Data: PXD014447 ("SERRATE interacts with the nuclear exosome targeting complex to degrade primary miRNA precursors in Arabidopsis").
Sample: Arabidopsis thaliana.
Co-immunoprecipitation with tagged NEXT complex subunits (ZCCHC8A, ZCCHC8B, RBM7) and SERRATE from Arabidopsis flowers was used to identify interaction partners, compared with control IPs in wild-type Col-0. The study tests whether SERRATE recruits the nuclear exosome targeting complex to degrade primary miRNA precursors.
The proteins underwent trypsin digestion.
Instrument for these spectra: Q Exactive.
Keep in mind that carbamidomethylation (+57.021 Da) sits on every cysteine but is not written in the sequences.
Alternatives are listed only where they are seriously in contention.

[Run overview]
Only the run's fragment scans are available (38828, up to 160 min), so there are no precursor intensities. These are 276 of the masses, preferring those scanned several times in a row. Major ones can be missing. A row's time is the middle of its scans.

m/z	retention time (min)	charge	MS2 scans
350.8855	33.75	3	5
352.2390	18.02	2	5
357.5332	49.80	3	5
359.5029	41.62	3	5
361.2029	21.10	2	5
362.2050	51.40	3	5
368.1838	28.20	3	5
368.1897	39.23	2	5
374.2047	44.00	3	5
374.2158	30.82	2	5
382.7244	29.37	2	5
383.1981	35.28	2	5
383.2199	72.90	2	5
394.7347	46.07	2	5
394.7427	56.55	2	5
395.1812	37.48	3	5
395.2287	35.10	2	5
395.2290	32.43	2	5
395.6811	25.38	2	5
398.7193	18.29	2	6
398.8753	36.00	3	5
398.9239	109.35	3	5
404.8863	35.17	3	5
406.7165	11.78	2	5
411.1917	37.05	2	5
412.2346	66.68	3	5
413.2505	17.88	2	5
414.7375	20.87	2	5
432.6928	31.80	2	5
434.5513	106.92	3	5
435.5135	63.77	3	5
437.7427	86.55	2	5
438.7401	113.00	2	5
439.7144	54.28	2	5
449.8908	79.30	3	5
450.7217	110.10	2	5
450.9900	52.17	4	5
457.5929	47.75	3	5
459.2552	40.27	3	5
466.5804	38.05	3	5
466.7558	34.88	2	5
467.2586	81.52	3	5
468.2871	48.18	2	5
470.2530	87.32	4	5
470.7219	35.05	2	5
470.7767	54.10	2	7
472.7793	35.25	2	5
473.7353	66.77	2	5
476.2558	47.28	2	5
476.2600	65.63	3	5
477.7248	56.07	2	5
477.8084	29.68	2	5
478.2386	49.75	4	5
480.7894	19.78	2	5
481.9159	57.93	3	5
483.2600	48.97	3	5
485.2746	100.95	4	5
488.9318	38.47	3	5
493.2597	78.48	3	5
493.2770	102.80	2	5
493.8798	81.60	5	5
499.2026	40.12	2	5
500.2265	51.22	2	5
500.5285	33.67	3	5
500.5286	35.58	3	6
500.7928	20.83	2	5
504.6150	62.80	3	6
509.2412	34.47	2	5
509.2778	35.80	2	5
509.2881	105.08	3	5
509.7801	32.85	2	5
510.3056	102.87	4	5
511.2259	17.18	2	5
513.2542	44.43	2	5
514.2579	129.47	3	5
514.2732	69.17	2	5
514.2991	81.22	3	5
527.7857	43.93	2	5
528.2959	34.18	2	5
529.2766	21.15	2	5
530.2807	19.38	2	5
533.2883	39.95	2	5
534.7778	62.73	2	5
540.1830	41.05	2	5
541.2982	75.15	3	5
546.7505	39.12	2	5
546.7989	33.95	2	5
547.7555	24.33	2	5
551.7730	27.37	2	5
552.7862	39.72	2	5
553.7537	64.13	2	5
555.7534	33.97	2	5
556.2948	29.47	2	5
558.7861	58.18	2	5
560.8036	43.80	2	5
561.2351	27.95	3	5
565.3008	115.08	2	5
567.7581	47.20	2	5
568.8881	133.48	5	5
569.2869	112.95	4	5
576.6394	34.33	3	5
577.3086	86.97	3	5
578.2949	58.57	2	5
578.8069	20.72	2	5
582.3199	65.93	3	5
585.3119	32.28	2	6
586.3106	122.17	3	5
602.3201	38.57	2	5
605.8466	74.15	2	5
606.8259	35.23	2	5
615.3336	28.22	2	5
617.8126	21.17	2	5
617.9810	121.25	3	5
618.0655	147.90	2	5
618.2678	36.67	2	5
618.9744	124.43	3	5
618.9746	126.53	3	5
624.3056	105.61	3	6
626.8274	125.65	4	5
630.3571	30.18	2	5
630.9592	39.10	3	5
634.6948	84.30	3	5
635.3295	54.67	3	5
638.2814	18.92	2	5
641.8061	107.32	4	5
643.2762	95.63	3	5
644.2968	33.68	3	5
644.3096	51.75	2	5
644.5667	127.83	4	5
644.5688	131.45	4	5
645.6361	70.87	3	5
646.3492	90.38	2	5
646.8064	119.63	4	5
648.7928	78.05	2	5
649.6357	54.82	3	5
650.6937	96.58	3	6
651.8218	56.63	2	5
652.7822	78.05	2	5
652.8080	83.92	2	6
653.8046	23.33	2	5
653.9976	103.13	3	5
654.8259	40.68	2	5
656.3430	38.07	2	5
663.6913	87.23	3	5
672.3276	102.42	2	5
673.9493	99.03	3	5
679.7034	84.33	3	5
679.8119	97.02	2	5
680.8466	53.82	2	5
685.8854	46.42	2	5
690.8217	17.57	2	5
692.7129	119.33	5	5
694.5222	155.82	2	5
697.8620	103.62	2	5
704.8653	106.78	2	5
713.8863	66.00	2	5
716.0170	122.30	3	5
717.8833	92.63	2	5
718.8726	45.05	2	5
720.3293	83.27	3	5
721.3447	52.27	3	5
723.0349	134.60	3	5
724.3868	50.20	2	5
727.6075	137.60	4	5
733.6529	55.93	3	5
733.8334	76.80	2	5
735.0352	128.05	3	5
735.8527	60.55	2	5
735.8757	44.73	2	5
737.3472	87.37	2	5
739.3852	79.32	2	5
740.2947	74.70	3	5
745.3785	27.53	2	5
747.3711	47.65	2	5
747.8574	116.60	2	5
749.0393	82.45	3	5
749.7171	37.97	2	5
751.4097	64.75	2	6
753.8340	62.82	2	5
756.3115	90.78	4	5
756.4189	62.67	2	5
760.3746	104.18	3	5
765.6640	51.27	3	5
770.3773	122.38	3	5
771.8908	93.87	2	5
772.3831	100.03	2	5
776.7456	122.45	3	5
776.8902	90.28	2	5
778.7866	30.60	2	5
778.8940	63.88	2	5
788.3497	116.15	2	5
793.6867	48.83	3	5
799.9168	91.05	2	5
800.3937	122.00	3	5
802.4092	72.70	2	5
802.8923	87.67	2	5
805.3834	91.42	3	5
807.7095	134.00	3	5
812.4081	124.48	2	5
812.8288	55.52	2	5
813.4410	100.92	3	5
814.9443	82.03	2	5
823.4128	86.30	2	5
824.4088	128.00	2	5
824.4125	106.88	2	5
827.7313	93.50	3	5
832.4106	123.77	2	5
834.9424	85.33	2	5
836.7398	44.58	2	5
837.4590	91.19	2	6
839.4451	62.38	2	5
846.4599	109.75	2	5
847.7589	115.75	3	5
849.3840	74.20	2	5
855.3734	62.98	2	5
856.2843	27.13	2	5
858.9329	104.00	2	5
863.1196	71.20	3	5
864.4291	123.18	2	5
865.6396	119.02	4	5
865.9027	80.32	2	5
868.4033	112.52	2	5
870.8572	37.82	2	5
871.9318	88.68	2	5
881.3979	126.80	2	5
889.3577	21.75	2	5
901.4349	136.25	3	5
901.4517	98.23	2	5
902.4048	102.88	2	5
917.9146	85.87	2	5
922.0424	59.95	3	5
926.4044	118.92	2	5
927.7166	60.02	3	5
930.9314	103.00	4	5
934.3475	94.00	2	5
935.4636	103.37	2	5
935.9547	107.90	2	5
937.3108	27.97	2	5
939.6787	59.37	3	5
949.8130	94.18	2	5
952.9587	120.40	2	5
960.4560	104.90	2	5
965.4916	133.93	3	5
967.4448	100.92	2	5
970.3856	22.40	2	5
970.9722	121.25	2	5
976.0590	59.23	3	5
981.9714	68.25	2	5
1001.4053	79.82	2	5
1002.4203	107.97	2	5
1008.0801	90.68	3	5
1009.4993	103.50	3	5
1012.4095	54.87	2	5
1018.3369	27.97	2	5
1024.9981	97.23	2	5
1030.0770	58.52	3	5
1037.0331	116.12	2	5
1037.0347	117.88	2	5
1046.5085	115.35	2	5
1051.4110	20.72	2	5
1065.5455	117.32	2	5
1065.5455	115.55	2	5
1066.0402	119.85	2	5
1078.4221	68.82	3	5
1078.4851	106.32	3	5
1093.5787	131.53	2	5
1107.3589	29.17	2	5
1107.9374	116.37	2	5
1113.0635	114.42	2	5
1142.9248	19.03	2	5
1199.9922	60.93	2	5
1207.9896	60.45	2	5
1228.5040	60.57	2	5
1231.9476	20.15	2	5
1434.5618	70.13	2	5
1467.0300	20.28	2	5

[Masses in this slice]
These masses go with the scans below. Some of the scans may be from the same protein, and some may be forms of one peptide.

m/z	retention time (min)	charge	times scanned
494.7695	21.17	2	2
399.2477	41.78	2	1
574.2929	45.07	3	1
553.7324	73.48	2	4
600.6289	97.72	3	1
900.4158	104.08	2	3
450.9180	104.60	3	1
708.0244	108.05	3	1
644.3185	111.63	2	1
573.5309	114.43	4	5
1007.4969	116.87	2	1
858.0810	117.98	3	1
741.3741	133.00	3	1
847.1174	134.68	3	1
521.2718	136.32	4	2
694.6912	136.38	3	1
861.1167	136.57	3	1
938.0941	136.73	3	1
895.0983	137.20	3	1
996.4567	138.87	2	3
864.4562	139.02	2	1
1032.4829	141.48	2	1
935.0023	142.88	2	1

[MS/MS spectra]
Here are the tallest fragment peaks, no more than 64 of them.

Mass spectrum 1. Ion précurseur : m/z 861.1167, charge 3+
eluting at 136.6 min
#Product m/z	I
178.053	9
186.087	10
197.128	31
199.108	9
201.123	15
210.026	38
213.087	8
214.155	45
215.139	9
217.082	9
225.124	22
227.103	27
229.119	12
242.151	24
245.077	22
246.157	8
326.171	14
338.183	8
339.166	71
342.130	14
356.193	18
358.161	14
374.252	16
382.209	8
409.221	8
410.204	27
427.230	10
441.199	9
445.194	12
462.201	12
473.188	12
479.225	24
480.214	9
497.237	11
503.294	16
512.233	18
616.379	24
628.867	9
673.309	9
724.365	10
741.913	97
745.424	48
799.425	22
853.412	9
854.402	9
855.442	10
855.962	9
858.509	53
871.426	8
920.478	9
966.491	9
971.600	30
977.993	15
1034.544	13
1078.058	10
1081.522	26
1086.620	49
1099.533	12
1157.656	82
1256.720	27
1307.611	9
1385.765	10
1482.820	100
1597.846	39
Rank 1: QLNASLDEIDPEVADIIELEKAR
Confidence: confident
Also possible: none close
Identified fragments: 186.087 is internal NA, 199.108 is internal PE-CO, 201.123 is internal SL, 213.087 is internal DP, 214.155 is a2, 217.082 is internal DE-CO, 225.124 is b2-NH3, 227.103 is internal PE, 229.119 is internal LD, 242.151 is b2, 245.077 is internal DE, 246.157 is y2, 326.171 is internal IDP, 338.183 is b3-H2O, 339.166 is b3-NH3, 342.130 is internal DPE, 356.193 is b3, 358.161 is internal LDE, 374.252 is y3, 409.221 is b4-H2O, 410.204 is b4-NH3, 427.230 is b4, 441.199 is internal DPEV, 445.194 is internal SLDE, 473.188 is internal DEID, 497.237 is b5-NH3, 503.294 is y4, 512.233 is internal PEVAD, 616.379 is y5, 628.867 is y11++, 724.365 is b7-H2O, 741.913 is y13++, 745.424 is y6, 799.425 is y14++, 853.412 is b8-H2O, 854.402 is b8-NH3, 855.442 is p-NH3+++, 855.962 is y15++, 858.509 is y7, 871.426 is b8, 920.478 is y16++, 966.491 is b9-H2O, 971.600 is y8, 977.993 is y17++, 1034.544 is y18++, 1078.058 is y19++, 1081.522 is b10-H2O, 1086.620 is y9, 1099.533 is b10, 1157.656 is y10, 1256.720 is y11, 1307.611 is b12-H2O, 1385.765 is y12, 1482.820 is y13, 1597.846 is y14

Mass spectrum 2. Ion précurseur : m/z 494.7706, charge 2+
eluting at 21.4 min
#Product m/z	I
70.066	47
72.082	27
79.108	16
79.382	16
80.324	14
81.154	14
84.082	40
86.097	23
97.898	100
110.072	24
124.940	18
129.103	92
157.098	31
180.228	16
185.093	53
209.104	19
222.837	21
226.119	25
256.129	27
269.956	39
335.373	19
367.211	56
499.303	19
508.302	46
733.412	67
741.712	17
Rank 1: SPAPQPVHR
Confidence: probable
Also possible: none close
Identified fragments: 70.066 is Imm-P, 72.082 is Imm-V, 110.072 is Imm-H, 157.098 is a2, 185.093 is b2, 226.119 is internal PQ, 256.129 is b3, 367.211 is y6++, 508.302 is y4, 733.412 is y6

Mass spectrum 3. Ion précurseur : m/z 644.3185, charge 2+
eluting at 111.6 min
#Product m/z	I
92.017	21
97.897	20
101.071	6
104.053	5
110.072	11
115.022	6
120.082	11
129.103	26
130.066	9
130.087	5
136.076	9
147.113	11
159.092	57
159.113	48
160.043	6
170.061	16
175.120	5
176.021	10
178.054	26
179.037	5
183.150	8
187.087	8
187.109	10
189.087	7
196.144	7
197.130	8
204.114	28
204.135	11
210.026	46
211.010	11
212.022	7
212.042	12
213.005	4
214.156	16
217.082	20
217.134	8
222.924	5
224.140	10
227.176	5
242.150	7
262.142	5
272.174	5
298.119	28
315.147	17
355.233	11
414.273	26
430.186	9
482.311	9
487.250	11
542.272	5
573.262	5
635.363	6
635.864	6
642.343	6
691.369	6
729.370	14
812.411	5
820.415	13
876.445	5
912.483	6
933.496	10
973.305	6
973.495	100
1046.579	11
Rank 1: WQPFSCPLPR
Confidence: confident
Also possible: none close
Identified fragments: 101.071 is Imm-Q, 120.082 is Imm-F, 159.092 is Imm-W, 175.120 is y1, 272.174 is y2, 298.119 is b2-NH3, 315.147 is b2, 482.311 is y4, 487.250 is y8++, 542.272 is y9-H2O++, 642.343 is y5, 729.370 is y6, 876.445 is y7, 973.495 is y8

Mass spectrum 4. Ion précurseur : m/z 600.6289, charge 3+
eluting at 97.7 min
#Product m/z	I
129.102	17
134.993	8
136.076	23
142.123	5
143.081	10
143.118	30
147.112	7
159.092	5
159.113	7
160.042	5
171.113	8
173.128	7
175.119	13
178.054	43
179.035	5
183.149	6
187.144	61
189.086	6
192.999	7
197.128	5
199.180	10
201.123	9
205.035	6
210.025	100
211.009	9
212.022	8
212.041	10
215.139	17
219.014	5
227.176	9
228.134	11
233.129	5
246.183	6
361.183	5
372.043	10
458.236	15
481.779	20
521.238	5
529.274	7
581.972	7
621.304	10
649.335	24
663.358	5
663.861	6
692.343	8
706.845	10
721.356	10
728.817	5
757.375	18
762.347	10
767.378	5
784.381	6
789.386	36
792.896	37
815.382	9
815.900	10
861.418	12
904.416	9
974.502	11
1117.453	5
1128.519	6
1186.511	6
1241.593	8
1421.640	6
Rank 1: GLGMTVISHDPYAPADR
Confidence: confident
Also possible: none close
Identified fragments: 136.076 is Imm-Y, 143.118 is a2, 171.113 is b2, 175.119 is y1, 228.134 is b3, 361.183 is y3, 458.236 is y4, 521.238 is y9++, 529.274 is y5, 621.304 is y11++, 692.343 is y6, 721.356 is y13++, 789.386 is y7, 815.382 is y15++, 904.416 is y8, 1128.519 is y10, 1241.593 is y11

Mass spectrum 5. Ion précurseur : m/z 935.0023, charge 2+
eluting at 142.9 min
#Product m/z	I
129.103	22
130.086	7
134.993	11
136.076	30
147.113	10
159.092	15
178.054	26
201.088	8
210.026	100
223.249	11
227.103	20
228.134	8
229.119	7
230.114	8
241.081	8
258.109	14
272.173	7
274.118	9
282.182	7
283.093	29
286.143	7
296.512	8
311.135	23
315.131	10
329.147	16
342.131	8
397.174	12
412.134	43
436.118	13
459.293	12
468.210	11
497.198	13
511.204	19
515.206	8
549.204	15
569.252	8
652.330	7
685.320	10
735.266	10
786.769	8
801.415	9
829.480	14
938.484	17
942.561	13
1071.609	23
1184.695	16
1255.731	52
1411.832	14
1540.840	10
Rank 1: EAQEGVAIEIAEAVAGALK
Confidence: confident
Also possible: none close
Identified fragments: 129.103 is y1-H2O, 130.086 is y1-NH3, 147.113 is y1, 201.088 is b2, 228.134 is internal GVA, 286.143 is internal EGV, 311.135 is b3-H2O, 315.131 is internal QEG, 329.147 is b3, 459.293 is y5, 497.198 is b5-H2O, 515.206 is b5, 685.320 is b7, 829.480 is y9, 942.561 is y10, 1071.609 is y11, 1184.695 is y12, 1255.731 is y13, 1411.832 is y15

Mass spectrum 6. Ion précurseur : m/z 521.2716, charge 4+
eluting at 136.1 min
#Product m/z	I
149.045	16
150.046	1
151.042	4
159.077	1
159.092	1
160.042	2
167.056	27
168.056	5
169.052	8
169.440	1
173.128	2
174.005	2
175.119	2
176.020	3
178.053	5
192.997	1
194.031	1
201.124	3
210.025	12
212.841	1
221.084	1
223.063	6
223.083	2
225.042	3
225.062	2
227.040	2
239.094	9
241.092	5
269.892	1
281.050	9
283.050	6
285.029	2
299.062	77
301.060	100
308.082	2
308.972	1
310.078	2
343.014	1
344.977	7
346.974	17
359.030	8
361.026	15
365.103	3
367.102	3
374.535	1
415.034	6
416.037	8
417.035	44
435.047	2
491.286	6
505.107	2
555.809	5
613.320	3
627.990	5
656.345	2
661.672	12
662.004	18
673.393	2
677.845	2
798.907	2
Rank 1: VTERELEDEFRSFGVIR
Confidence: probable
Also possible: none close
Identified fragments: 173.128 is a2, 175.119 is y1, 201.124 is b2, 491.286 is y8++, 555.809 is y9++, 613.320 is y10++, 627.990 is y15+++, 661.672 is y16+++, 662.004 is y16+++ iso1, 677.845 is y11++, 798.907 is y13++

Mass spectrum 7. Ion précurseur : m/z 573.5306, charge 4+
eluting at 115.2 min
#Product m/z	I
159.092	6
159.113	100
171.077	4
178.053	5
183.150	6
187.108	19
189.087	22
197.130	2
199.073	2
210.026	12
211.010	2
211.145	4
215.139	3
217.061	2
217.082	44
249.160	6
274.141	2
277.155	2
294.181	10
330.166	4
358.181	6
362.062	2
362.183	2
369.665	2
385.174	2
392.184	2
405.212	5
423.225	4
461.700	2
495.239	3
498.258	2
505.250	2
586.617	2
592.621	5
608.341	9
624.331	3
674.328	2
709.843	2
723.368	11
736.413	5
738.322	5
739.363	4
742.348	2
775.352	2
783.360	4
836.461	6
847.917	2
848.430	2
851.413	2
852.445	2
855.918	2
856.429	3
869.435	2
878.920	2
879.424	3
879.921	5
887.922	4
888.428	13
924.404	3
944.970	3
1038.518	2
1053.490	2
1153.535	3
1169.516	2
Rank 1: not identified

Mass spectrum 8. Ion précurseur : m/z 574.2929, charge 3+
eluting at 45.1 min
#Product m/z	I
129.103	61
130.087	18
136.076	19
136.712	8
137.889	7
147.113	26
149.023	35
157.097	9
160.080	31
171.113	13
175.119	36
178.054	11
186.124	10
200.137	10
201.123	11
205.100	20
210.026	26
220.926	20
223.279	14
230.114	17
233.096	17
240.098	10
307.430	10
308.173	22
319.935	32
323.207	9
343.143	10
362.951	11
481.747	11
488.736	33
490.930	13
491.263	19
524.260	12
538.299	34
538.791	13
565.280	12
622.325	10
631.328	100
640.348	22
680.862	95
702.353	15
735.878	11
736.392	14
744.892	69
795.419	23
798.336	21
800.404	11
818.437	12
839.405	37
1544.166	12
Rank 1: MTQVGETRAPTATTTR
Confidence: probable
Also possible: none close
Identified fragments: 129.103 is internal VG-CO, 157.097 is internal VG, 175.119 is y1, 205.100 is a2, 230.114 is internal TQ, 233.096 is b2, 343.143 is b3-H2O, 538.299 is y10++, 622.325 is y12-H2O++, 631.328 is y12++, 680.862 is y13++, 735.878 is y14-H2O++, 744.892 is y14++, 795.419 is y15++, 818.437 is y8

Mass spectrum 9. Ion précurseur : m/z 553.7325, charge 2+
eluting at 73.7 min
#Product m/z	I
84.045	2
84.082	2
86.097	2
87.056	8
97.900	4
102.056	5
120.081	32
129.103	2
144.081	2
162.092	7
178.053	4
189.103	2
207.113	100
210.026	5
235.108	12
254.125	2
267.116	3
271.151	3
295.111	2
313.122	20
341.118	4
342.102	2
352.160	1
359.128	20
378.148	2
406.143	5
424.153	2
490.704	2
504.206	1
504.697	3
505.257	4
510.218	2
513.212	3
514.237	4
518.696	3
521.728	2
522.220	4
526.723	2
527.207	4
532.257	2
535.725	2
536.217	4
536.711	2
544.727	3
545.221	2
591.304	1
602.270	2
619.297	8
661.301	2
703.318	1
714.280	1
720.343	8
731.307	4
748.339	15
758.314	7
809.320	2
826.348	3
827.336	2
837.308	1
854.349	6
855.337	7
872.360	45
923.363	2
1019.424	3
Rank 1: not identified

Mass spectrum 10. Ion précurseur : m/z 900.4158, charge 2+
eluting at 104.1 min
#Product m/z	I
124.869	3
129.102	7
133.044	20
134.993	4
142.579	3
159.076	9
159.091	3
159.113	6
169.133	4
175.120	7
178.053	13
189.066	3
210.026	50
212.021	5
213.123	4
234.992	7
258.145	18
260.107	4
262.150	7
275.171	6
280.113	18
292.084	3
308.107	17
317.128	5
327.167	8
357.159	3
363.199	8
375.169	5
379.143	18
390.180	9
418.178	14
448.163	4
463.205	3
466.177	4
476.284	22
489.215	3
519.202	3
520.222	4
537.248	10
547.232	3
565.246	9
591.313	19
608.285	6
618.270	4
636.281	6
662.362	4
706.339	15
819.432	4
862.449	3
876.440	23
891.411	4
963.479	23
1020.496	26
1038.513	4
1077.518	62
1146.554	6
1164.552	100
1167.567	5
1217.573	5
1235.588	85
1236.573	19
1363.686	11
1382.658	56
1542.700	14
Rank 1: TGVCFASGGSGIDDLTSR
Confidence: confident
Also possible: none close
Identified fragments: 133.044 is Imm-C(cam), 159.076 is b2, 175.120 is y1, 258.145 is b3, 260.107 is internal VC, 262.150 is y2, 280.113 is internal CF-CO, 308.107 is internal CF, 317.128 is internal GVC, 363.199 is y3, 379.143 is internal CFA, 390.180 is a4, 418.178 is b4, 466.177 is internal CFAS, 476.284 is y4, 537.248 is a5, 547.232 is b5-H2O, 565.246 is b5, 591.313 is y5, 608.285 is a6, 618.270 is b6-H2O, 636.281 is b6, 706.339 is y6, 819.432 is y7, 876.440 is y8, 891.411 is p-H2O++, 963.479 is y9, 1020.496 is y10, 1077.518 is y11, 1146.554 is y12-H2O, 1164.552 is y12, 1217.573 is y13-H2O, 1235.588 is y13, 1382.658 is y14, 1542.700 is y15

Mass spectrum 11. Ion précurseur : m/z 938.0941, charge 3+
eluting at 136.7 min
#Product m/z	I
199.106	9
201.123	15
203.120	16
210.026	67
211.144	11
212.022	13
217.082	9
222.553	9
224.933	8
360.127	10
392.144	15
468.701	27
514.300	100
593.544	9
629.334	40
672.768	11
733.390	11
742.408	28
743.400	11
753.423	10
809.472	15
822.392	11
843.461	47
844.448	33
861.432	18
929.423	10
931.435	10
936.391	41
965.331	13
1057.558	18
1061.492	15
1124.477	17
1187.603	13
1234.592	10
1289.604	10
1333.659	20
Rank 1: MVDDGSSSADNPTTVFEDVTLDPIER with an M+2 precursor
Confidence: possible
Also possible: MVDDGSSSADN[Deamidated]PTTVFEDVTLDPIER with an M+1 precursor, unlikely
A deamidated peptide is hard to tell from a heavier isotope of the unmodified one.
Identified fragments (best match): 203.120 is a2, 392.144 is internal FED, 514.300 is y4, 629.334 is y5, 742.408 is y6, 843.461 is y7, 931.435 is p-H2O+++, 1057.558 is y9, 1333.659 is y11

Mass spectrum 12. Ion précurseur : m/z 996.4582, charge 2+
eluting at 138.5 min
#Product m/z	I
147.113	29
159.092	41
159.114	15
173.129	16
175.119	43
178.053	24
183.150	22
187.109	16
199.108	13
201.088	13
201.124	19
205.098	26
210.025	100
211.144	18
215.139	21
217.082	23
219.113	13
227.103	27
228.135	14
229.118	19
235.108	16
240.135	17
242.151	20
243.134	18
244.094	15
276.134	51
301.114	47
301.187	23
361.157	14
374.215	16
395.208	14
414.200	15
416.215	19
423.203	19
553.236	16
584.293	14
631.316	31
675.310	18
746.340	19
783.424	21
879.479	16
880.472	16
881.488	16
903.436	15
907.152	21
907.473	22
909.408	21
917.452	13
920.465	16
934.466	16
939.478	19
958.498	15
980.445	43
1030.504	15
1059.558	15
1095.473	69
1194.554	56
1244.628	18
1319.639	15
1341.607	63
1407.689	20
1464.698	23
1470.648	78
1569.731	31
Rank 1: GFAFVEFVDAYDAGEAQR
Confidence: confident
Also possible: none close
Identified fragments: 175.119 is y1, 205.098 is b2, 244.094 is internal DAG, 276.134 is b3, 374.215 is y3, 395.208 is a4, 423.203 is b4, 631.316 is y6, 746.340 is y7, 909.408 is y8, 980.445 is y9, 1095.473 is y10, 1341.607 is y12, 1470.648 is y13, 1569.731 is y14

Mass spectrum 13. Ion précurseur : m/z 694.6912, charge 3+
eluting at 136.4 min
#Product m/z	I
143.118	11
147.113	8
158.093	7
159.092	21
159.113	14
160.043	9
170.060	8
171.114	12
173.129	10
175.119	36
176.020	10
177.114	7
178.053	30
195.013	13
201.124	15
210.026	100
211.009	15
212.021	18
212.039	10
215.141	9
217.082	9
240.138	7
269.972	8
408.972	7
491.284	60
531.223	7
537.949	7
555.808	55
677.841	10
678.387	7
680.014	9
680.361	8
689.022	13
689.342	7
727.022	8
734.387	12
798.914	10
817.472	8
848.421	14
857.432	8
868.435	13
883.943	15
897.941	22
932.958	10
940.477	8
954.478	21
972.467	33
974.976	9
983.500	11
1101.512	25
Same neutral mass as scan 6, in a different charge state and at about the same time. The peaks in common include scan 6's b2, y1, y8++, y9++, y11++ and y13++.
Rank 1: VTERELEDEFRSFGVIR
Confidence: confident
Also possible: none close
Identified fragments: 158.093 is y1-NH3, 173.129 is a2, 175.119 is y1, 201.124 is b2, 491.284 is y8++, 555.808 is y9++, 677.841 is y11++, 678.387 is y6, 689.022 is p-NH3+++, 734.387 is y12++, 798.914 is y13++, 817.472 is y7-NH3, 857.432 is b7, 868.435 is y14-NH3++, 897.941 is b15++, 932.958 is y15-NH3++, 954.478 is b16++, 972.467 is b8, 983.500 is y16-NH3++, 1101.512 is b9

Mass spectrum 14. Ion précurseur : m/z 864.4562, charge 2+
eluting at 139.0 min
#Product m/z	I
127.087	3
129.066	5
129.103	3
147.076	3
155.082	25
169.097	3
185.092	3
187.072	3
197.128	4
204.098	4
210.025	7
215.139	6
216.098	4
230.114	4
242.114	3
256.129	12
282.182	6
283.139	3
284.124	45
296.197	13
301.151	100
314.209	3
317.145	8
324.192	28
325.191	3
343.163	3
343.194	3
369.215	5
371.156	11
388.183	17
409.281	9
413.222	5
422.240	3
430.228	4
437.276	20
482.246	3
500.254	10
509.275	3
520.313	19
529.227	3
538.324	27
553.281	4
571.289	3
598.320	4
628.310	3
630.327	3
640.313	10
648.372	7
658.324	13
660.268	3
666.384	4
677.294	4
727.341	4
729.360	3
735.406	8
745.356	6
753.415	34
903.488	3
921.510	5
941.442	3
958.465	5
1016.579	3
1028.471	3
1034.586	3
Rank 1: QIVLTQSPAIMSASPGQ
Confidence: probable
Also possible: none close
Identified fragments: 127.087 is internal PG-CO, 129.066 is y1-H2O, 147.076 is y1, 155.082 is internal PG, 169.097 is internal PA, 185.092 is internal SP, 187.072 is y2-NH3, 197.128 is internal LT-H2O, 204.098 is y2, 215.139 is internal LT, 216.098 is internal QS, 230.114 is internal TQ, 242.114 is internal SPG, 256.129 is internal SPA, 282.182 is internal PAI, 283.139 is y3-H2O, 284.124 is y3-NH3, 296.197 is internal VLT-H2O, 301.151 is y3, 314.209 is internal VLT, 317.145 is internal TQS, 324.192 is b3-NH3, 343.163 is internal SASP, 369.215 is internal SPAI, 371.156 is y4-NH3, 388.183 is y4, 413.222 is internal PAIM, 430.228 is internal LTQS, 437.276 is b4-NH3, 500.254 is internal PAIMS, 529.227 is y6-NH3, 538.324 is b5-NH3, 571.289 is internal PAIMSA, 660.268 is y7-NH3, 666.384 is b6-NH3, 677.294 is y7, 753.415 is b7-NH3, 921.510 is b9-NH3, 941.442 is y10-NH3, 958.465 is y10, 1028.471 is y11-NH3, 1034.586 is b10-NH3

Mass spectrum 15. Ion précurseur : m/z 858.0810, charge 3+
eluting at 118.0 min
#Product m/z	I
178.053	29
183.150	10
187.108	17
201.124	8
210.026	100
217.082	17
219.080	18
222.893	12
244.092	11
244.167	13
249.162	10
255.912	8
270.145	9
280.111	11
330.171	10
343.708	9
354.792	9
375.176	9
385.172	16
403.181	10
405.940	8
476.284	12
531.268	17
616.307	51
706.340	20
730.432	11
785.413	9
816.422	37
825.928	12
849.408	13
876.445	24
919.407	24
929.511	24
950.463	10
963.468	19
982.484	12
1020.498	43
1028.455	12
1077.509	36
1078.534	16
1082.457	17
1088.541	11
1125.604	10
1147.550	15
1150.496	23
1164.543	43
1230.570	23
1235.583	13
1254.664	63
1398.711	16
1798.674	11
Relative to scan 10, this peptide measures about 772.40 Da heavier. The peaks in common include that scan's y4, y6, y8, y9, y10, y11, y12 and y13.
Rank 1: ISSEDLKTGVCFASGGSGIDDLTSR
Confidence: probable
Also possible: none close
Identified fragments: 201.124 is b2, 270.145 is b3-H2O, 476.284 is y4, 706.340 is y6, 876.445 is y8, 963.468 is y9, 1020.498 is y10, 1077.509 is y11, 1078.534 is y21++, 1147.550 is b23-NH3++, 1164.543 is y12, 1235.583 is y13

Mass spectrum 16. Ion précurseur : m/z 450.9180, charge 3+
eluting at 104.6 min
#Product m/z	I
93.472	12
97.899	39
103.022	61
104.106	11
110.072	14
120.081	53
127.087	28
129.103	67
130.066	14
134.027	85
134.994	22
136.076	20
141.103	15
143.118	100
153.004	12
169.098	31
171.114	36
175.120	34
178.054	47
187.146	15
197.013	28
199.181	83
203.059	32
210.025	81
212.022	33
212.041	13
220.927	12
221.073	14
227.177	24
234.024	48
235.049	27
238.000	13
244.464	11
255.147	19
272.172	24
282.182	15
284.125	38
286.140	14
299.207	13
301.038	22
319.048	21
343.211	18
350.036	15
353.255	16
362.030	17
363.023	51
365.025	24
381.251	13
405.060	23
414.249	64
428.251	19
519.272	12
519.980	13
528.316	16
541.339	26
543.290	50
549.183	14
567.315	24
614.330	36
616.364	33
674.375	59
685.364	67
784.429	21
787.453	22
Rank 1: GLDPALVAAEAAPR
Confidence: confident
Also possible: none close
Identified fragments: 143.118 is a2, 171.114 is b2, 175.120 is y1, 255.147 is y2-NH3, 272.172 is y2, 282.182 is internal PAL, 284.125 is internal DPA, 286.140 is b3, 343.211 is y3, 381.251 is internal PALV, 414.249 is y4, 543.290 is y5, 567.315 is b6, 614.330 is y6, 685.364 is y7, 784.429 is y8

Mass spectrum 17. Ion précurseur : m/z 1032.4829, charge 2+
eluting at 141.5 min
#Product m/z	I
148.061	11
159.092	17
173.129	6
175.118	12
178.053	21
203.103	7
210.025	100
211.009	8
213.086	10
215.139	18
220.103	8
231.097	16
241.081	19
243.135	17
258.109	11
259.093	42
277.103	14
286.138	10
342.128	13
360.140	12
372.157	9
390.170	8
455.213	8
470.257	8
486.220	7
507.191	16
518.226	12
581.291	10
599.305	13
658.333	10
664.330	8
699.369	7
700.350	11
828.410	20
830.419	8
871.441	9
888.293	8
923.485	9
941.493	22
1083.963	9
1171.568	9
Rank 1: EIAEGVTQIVQM[Oxidation]LETEEE
Confidence: probable
Also possible: none close
Identified fragments: 148.061 is y1, 215.139 is a2, 243.135 is b2, 258.109 is internal AEG, 259.093 is y2-H2O, 277.103 is y2, 286.138 is internal EGV, 342.128 is internal ETE-H2O, 360.140 is internal ETE, 372.157 is internal M[Oxidation]LE-H2O, 390.170 is internal M[Oxidation]LE, 507.191 is y4, 518.226 is internal QM[Oxidation]LE, 581.291 is b6-H2O, 599.305 is b6, 700.350 is b7, 828.410 is b8, 923.485 is b9-H2O, 941.493 is b9

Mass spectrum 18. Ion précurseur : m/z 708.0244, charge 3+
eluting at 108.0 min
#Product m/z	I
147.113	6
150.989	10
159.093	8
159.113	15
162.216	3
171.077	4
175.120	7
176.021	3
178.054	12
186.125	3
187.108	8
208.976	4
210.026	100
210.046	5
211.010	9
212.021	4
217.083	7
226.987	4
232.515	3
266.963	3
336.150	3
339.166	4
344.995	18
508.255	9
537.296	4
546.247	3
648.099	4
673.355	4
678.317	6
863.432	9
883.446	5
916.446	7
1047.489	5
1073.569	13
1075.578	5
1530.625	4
Rank 1: ASEKGISENMPINQLAFDR with an M+2 precursor
Confidence: probable
Also possible: none close
Identified fragments: 175.120 is y1, 508.255 is y4, 537.296 is y9++, 673.355 is b7, 863.432 is y7, 916.446 is b9, 1047.489 is b10, 1073.569 is y9

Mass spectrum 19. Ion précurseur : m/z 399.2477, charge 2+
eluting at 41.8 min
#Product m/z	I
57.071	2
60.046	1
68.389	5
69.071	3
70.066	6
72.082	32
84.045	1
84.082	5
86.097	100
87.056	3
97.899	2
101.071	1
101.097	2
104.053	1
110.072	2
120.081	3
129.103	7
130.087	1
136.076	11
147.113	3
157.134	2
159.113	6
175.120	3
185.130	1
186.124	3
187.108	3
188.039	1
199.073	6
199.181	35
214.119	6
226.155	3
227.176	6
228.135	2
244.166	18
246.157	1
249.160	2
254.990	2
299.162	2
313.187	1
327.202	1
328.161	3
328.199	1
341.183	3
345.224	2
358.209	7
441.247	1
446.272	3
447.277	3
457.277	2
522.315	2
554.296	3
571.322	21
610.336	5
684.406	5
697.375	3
Rank 1: IINVNPK
Confidence: confident
Also possible: none close
Identified fragments: 70.066 is Imm-P, 72.082 is Imm-V, 84.082 is Imm-K-NH3, 86.097 is Imm-L/I, 87.056 is Imm-N, 129.103 is y1-H2O, 130.087 is y1-NH3, 147.113 is y1, 186.124 is internal NV-CO, 199.181 is a2, 214.119 is internal NV, 226.155 is y2-H2O, 227.176 is b2, 228.135 is internal IN, 244.166 is y2, 327.202 is internal INV, 328.161 is internal NVN, 341.183 is y3-NH3, 358.209 is y3, 441.247 is internal INVN, 457.277 is y4, 554.296 is y5-NH3, 571.322 is y5, 684.406 is y6

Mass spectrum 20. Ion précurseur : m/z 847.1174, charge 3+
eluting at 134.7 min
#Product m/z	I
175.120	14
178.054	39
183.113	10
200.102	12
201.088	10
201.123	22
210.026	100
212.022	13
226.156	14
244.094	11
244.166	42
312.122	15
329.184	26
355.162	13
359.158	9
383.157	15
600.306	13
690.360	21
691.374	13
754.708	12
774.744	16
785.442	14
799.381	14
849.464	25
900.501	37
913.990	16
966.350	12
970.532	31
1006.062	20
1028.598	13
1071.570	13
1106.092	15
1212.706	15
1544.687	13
Rank 1: SLQAEAIEGGELEAIKPLPWYPK
Confidence: confident
Also possible: none close
Identified fragments: 183.113 is b2-H2O, 200.102 is internal QA, 201.088 is internal AE, 201.123 is b2, 226.156 is y2-H2O, 244.094 is internal EGG, 244.166 is y2, 329.184 is b3, 600.306 is b6, 690.360 is y5, 849.464 is y15++, 900.501 is y7, 913.990 is y16++, 970.532 is y17++, 1006.062 is y18++, 1028.598 is y8, 1106.092 is y20++, 1212.706 is y10

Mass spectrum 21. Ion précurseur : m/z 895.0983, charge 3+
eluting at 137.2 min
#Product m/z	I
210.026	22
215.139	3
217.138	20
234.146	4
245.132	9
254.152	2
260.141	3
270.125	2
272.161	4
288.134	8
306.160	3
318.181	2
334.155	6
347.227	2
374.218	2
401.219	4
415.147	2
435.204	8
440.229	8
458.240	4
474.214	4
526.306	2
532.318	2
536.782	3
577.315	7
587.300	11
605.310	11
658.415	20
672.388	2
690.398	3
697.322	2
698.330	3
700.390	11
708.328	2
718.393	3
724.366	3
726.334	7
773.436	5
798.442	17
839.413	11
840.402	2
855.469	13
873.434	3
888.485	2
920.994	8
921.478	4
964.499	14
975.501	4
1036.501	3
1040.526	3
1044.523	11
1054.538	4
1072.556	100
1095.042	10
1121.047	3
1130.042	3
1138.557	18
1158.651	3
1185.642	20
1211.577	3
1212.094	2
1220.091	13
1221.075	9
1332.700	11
Rank 1: MIYSTCSMNPVEDEAVVAEILRR
Confidence: probable
Also possible: none close
Identified fragments: 217.138 is a2, 245.132 is b2, 700.390 is y12++, 798.442 is y14++, 855.469 is y15++, 920.994 is y16++, 964.499 is y17++, 1044.523 is y18++, 1095.042 is y19++, 1130.042 is y20-NH3++, 1138.557 is y20++, 1211.577 is y21-NH3++, 1220.091 is y21++
Apparently also in the isolation window: GLTWFIPSDDPTLISK, charge 2, m/z 895.47; its peaks: 234.146 is y2, 272.161 is b3, 347.227 is y3, 458.240 is b4, 605.310 is b5, 658.415 is y6, 718.393 is b6, 975.501 is y9, 1072.556 is y10, 1185.642 is y11

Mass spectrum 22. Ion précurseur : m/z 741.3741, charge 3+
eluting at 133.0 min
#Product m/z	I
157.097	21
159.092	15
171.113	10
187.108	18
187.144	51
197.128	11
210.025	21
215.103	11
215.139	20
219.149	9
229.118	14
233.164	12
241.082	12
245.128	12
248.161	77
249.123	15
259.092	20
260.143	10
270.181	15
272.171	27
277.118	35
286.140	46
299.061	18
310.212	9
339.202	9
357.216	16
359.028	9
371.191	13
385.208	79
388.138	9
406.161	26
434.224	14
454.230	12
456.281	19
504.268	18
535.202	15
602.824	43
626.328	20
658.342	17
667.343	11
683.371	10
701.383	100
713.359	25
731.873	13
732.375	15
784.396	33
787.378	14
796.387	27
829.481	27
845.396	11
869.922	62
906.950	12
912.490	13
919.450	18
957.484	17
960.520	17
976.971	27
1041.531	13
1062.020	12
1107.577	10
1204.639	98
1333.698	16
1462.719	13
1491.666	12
Rank 1: VGLDVFEEEPFMKPGLADTK
Confidence: confident
Also possible: none close
Identified fragments: 157.097 is b2, 171.113 is internal GL, 187.108 is internal DV-CO, 215.103 is internal DV, 229.118 is internal LD, 241.082 is internal EE-H2O, 245.128 is internal PF, 248.161 is y2, 249.123 is internal FE-CO, 259.092 is internal EE, 260.143 is internal MK, 270.181 is b3, 277.118 is internal FE, 286.140 is internal GLD, 339.202 is internal PGLA, 357.216 is a4, 385.208 is b4, 388.138 is internal EEE, 406.161 is internal FEE, 434.224 is y4, 454.230 is internal PGLAD, 535.202 is internal FEEE, 602.824 is y11++, 658.342 is y12-H2O++, 667.343 is y12++, 683.371 is y7-H2O, 701.383 is y7, 731.873 is y13++, 732.375 is y13++ iso1, 787.378 is y14-H2O++, 796.387 is y14++, 829.481 is y8, 869.922 is y15++, 919.450 is y16++, 960.520 is y9, 976.971 is y17++, 1062.020 is y19++, 1107.577 is y10, 1204.639 is y11, 1462.719 is y13

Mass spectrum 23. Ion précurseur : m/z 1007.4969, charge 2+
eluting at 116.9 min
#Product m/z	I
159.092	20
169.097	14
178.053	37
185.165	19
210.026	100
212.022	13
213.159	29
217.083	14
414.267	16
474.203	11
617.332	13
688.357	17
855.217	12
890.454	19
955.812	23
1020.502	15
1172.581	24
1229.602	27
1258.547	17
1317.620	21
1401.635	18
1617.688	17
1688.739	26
Rank 1: IVIATDGDGPGQAMAEEIAR
Confidence: probable
Also possible: none close
Identified fragments: 185.165 is a2, 213.159 is b2, 217.083 is internal TD, 617.332 is y5, 688.357 is y6, 890.454 is y8, 1172.581 is y11, 1229.602 is y12, 1401.635 is y14, 1617.688 is y16, 1688.739 is y17

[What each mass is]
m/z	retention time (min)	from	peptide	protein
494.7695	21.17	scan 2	SPAPQPVHR	AT12CYS-1
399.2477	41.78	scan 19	IINVNPK	PPME1 (or a close relative)
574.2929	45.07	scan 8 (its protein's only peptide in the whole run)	MTQVGETRAPTATTTR	Transmembrane protein, (DUF1191) (Q8L9G2) (rests on one peptide)
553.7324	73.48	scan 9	unassigned	-
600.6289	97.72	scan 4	GLGMTVISHDPYAPADR	PGDH2
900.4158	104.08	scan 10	TGVCFASGGSGIDDLTSR	EXL6
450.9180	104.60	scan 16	GLDPALVAAEAAPR	PPME1 (or a close relative)
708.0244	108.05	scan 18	ASEKGISENMPINQLAFDR with an M+2 precursor	Uncharacterized protein At2g22400 (Q9SJZ4)
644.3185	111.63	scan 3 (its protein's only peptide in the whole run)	WQPFSCPLPR	TBL40 (rests on one peptide)
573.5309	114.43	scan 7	unassigned	-
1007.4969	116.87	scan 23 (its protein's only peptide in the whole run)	IVIATDGDGPGQAMAEEIAR	At1g30680 (rests on one peptide)
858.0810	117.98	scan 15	ISSEDLKTGVCFASGGSGIDDLTSR	EXL6
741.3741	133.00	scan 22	VGLDVFEEEPFMKPGLADTK	HPR
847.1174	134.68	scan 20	SLQAEAIEGGELEAIKPLPWYPK	Uncharacterized protein At2g22400 (Q9SJZ4)
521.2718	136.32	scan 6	VTERELEDEFRSFGVIR	RSZ22A
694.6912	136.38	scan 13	VTERELEDEFRSFGVIR	RSZ22A
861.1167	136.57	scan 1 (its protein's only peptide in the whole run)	QLNASLDEIDPEVADIIELEKAR	SHM2 (rests on one peptide)
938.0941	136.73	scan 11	MVDDGSSSADNPTTVFEDVTLDPIER with an M+2 precursor (uncertain)	ARP7, if the peptide is right
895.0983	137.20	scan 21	MIYSTCSMNPVEDEAVVAEILRR	Uncharacterized protein At2g22400 (Q9SJZ4)
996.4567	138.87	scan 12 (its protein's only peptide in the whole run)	GFAFVEFVDAYDAGEAQR	SCL30 (rests on one peptide)
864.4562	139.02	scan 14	QIVLTQSPAIMSASPGQ	-
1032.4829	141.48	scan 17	EIAEGVTQIVQM[Oxidation]LETEEE	BAG7
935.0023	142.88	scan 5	EAQEGVAIEIAEAVAGALK	PGDH2

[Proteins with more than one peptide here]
- Scans 4 and 5: 2 peptides of D-3-phosphoglycerate dehydrogenase 2, chloroplastic (PGDH2, O04130). These scans cover residues 242-258 and 367-385 of its 624 residues.
- Scans 10 and 15: 2 peptides of GDSL esterase/lipase EXL6 (EXL6, Q93X94). These scans cover residues 99-123 of its 343 residues.
- Scans 16 and 19: 2 peptides of Pectinesterase PPME1 (PPME1, Q84WM7). These scans cover residues 52-72 of its 361 residues. Each could also come from a close relative.
- Scans 18, 20 and 21: 3 peptides of Uncharacterized protein At2g22400 (At2g22400, Q9SJZ4). These scans cover residues 110-132, 266-284 and 336-358 of its 837 residues.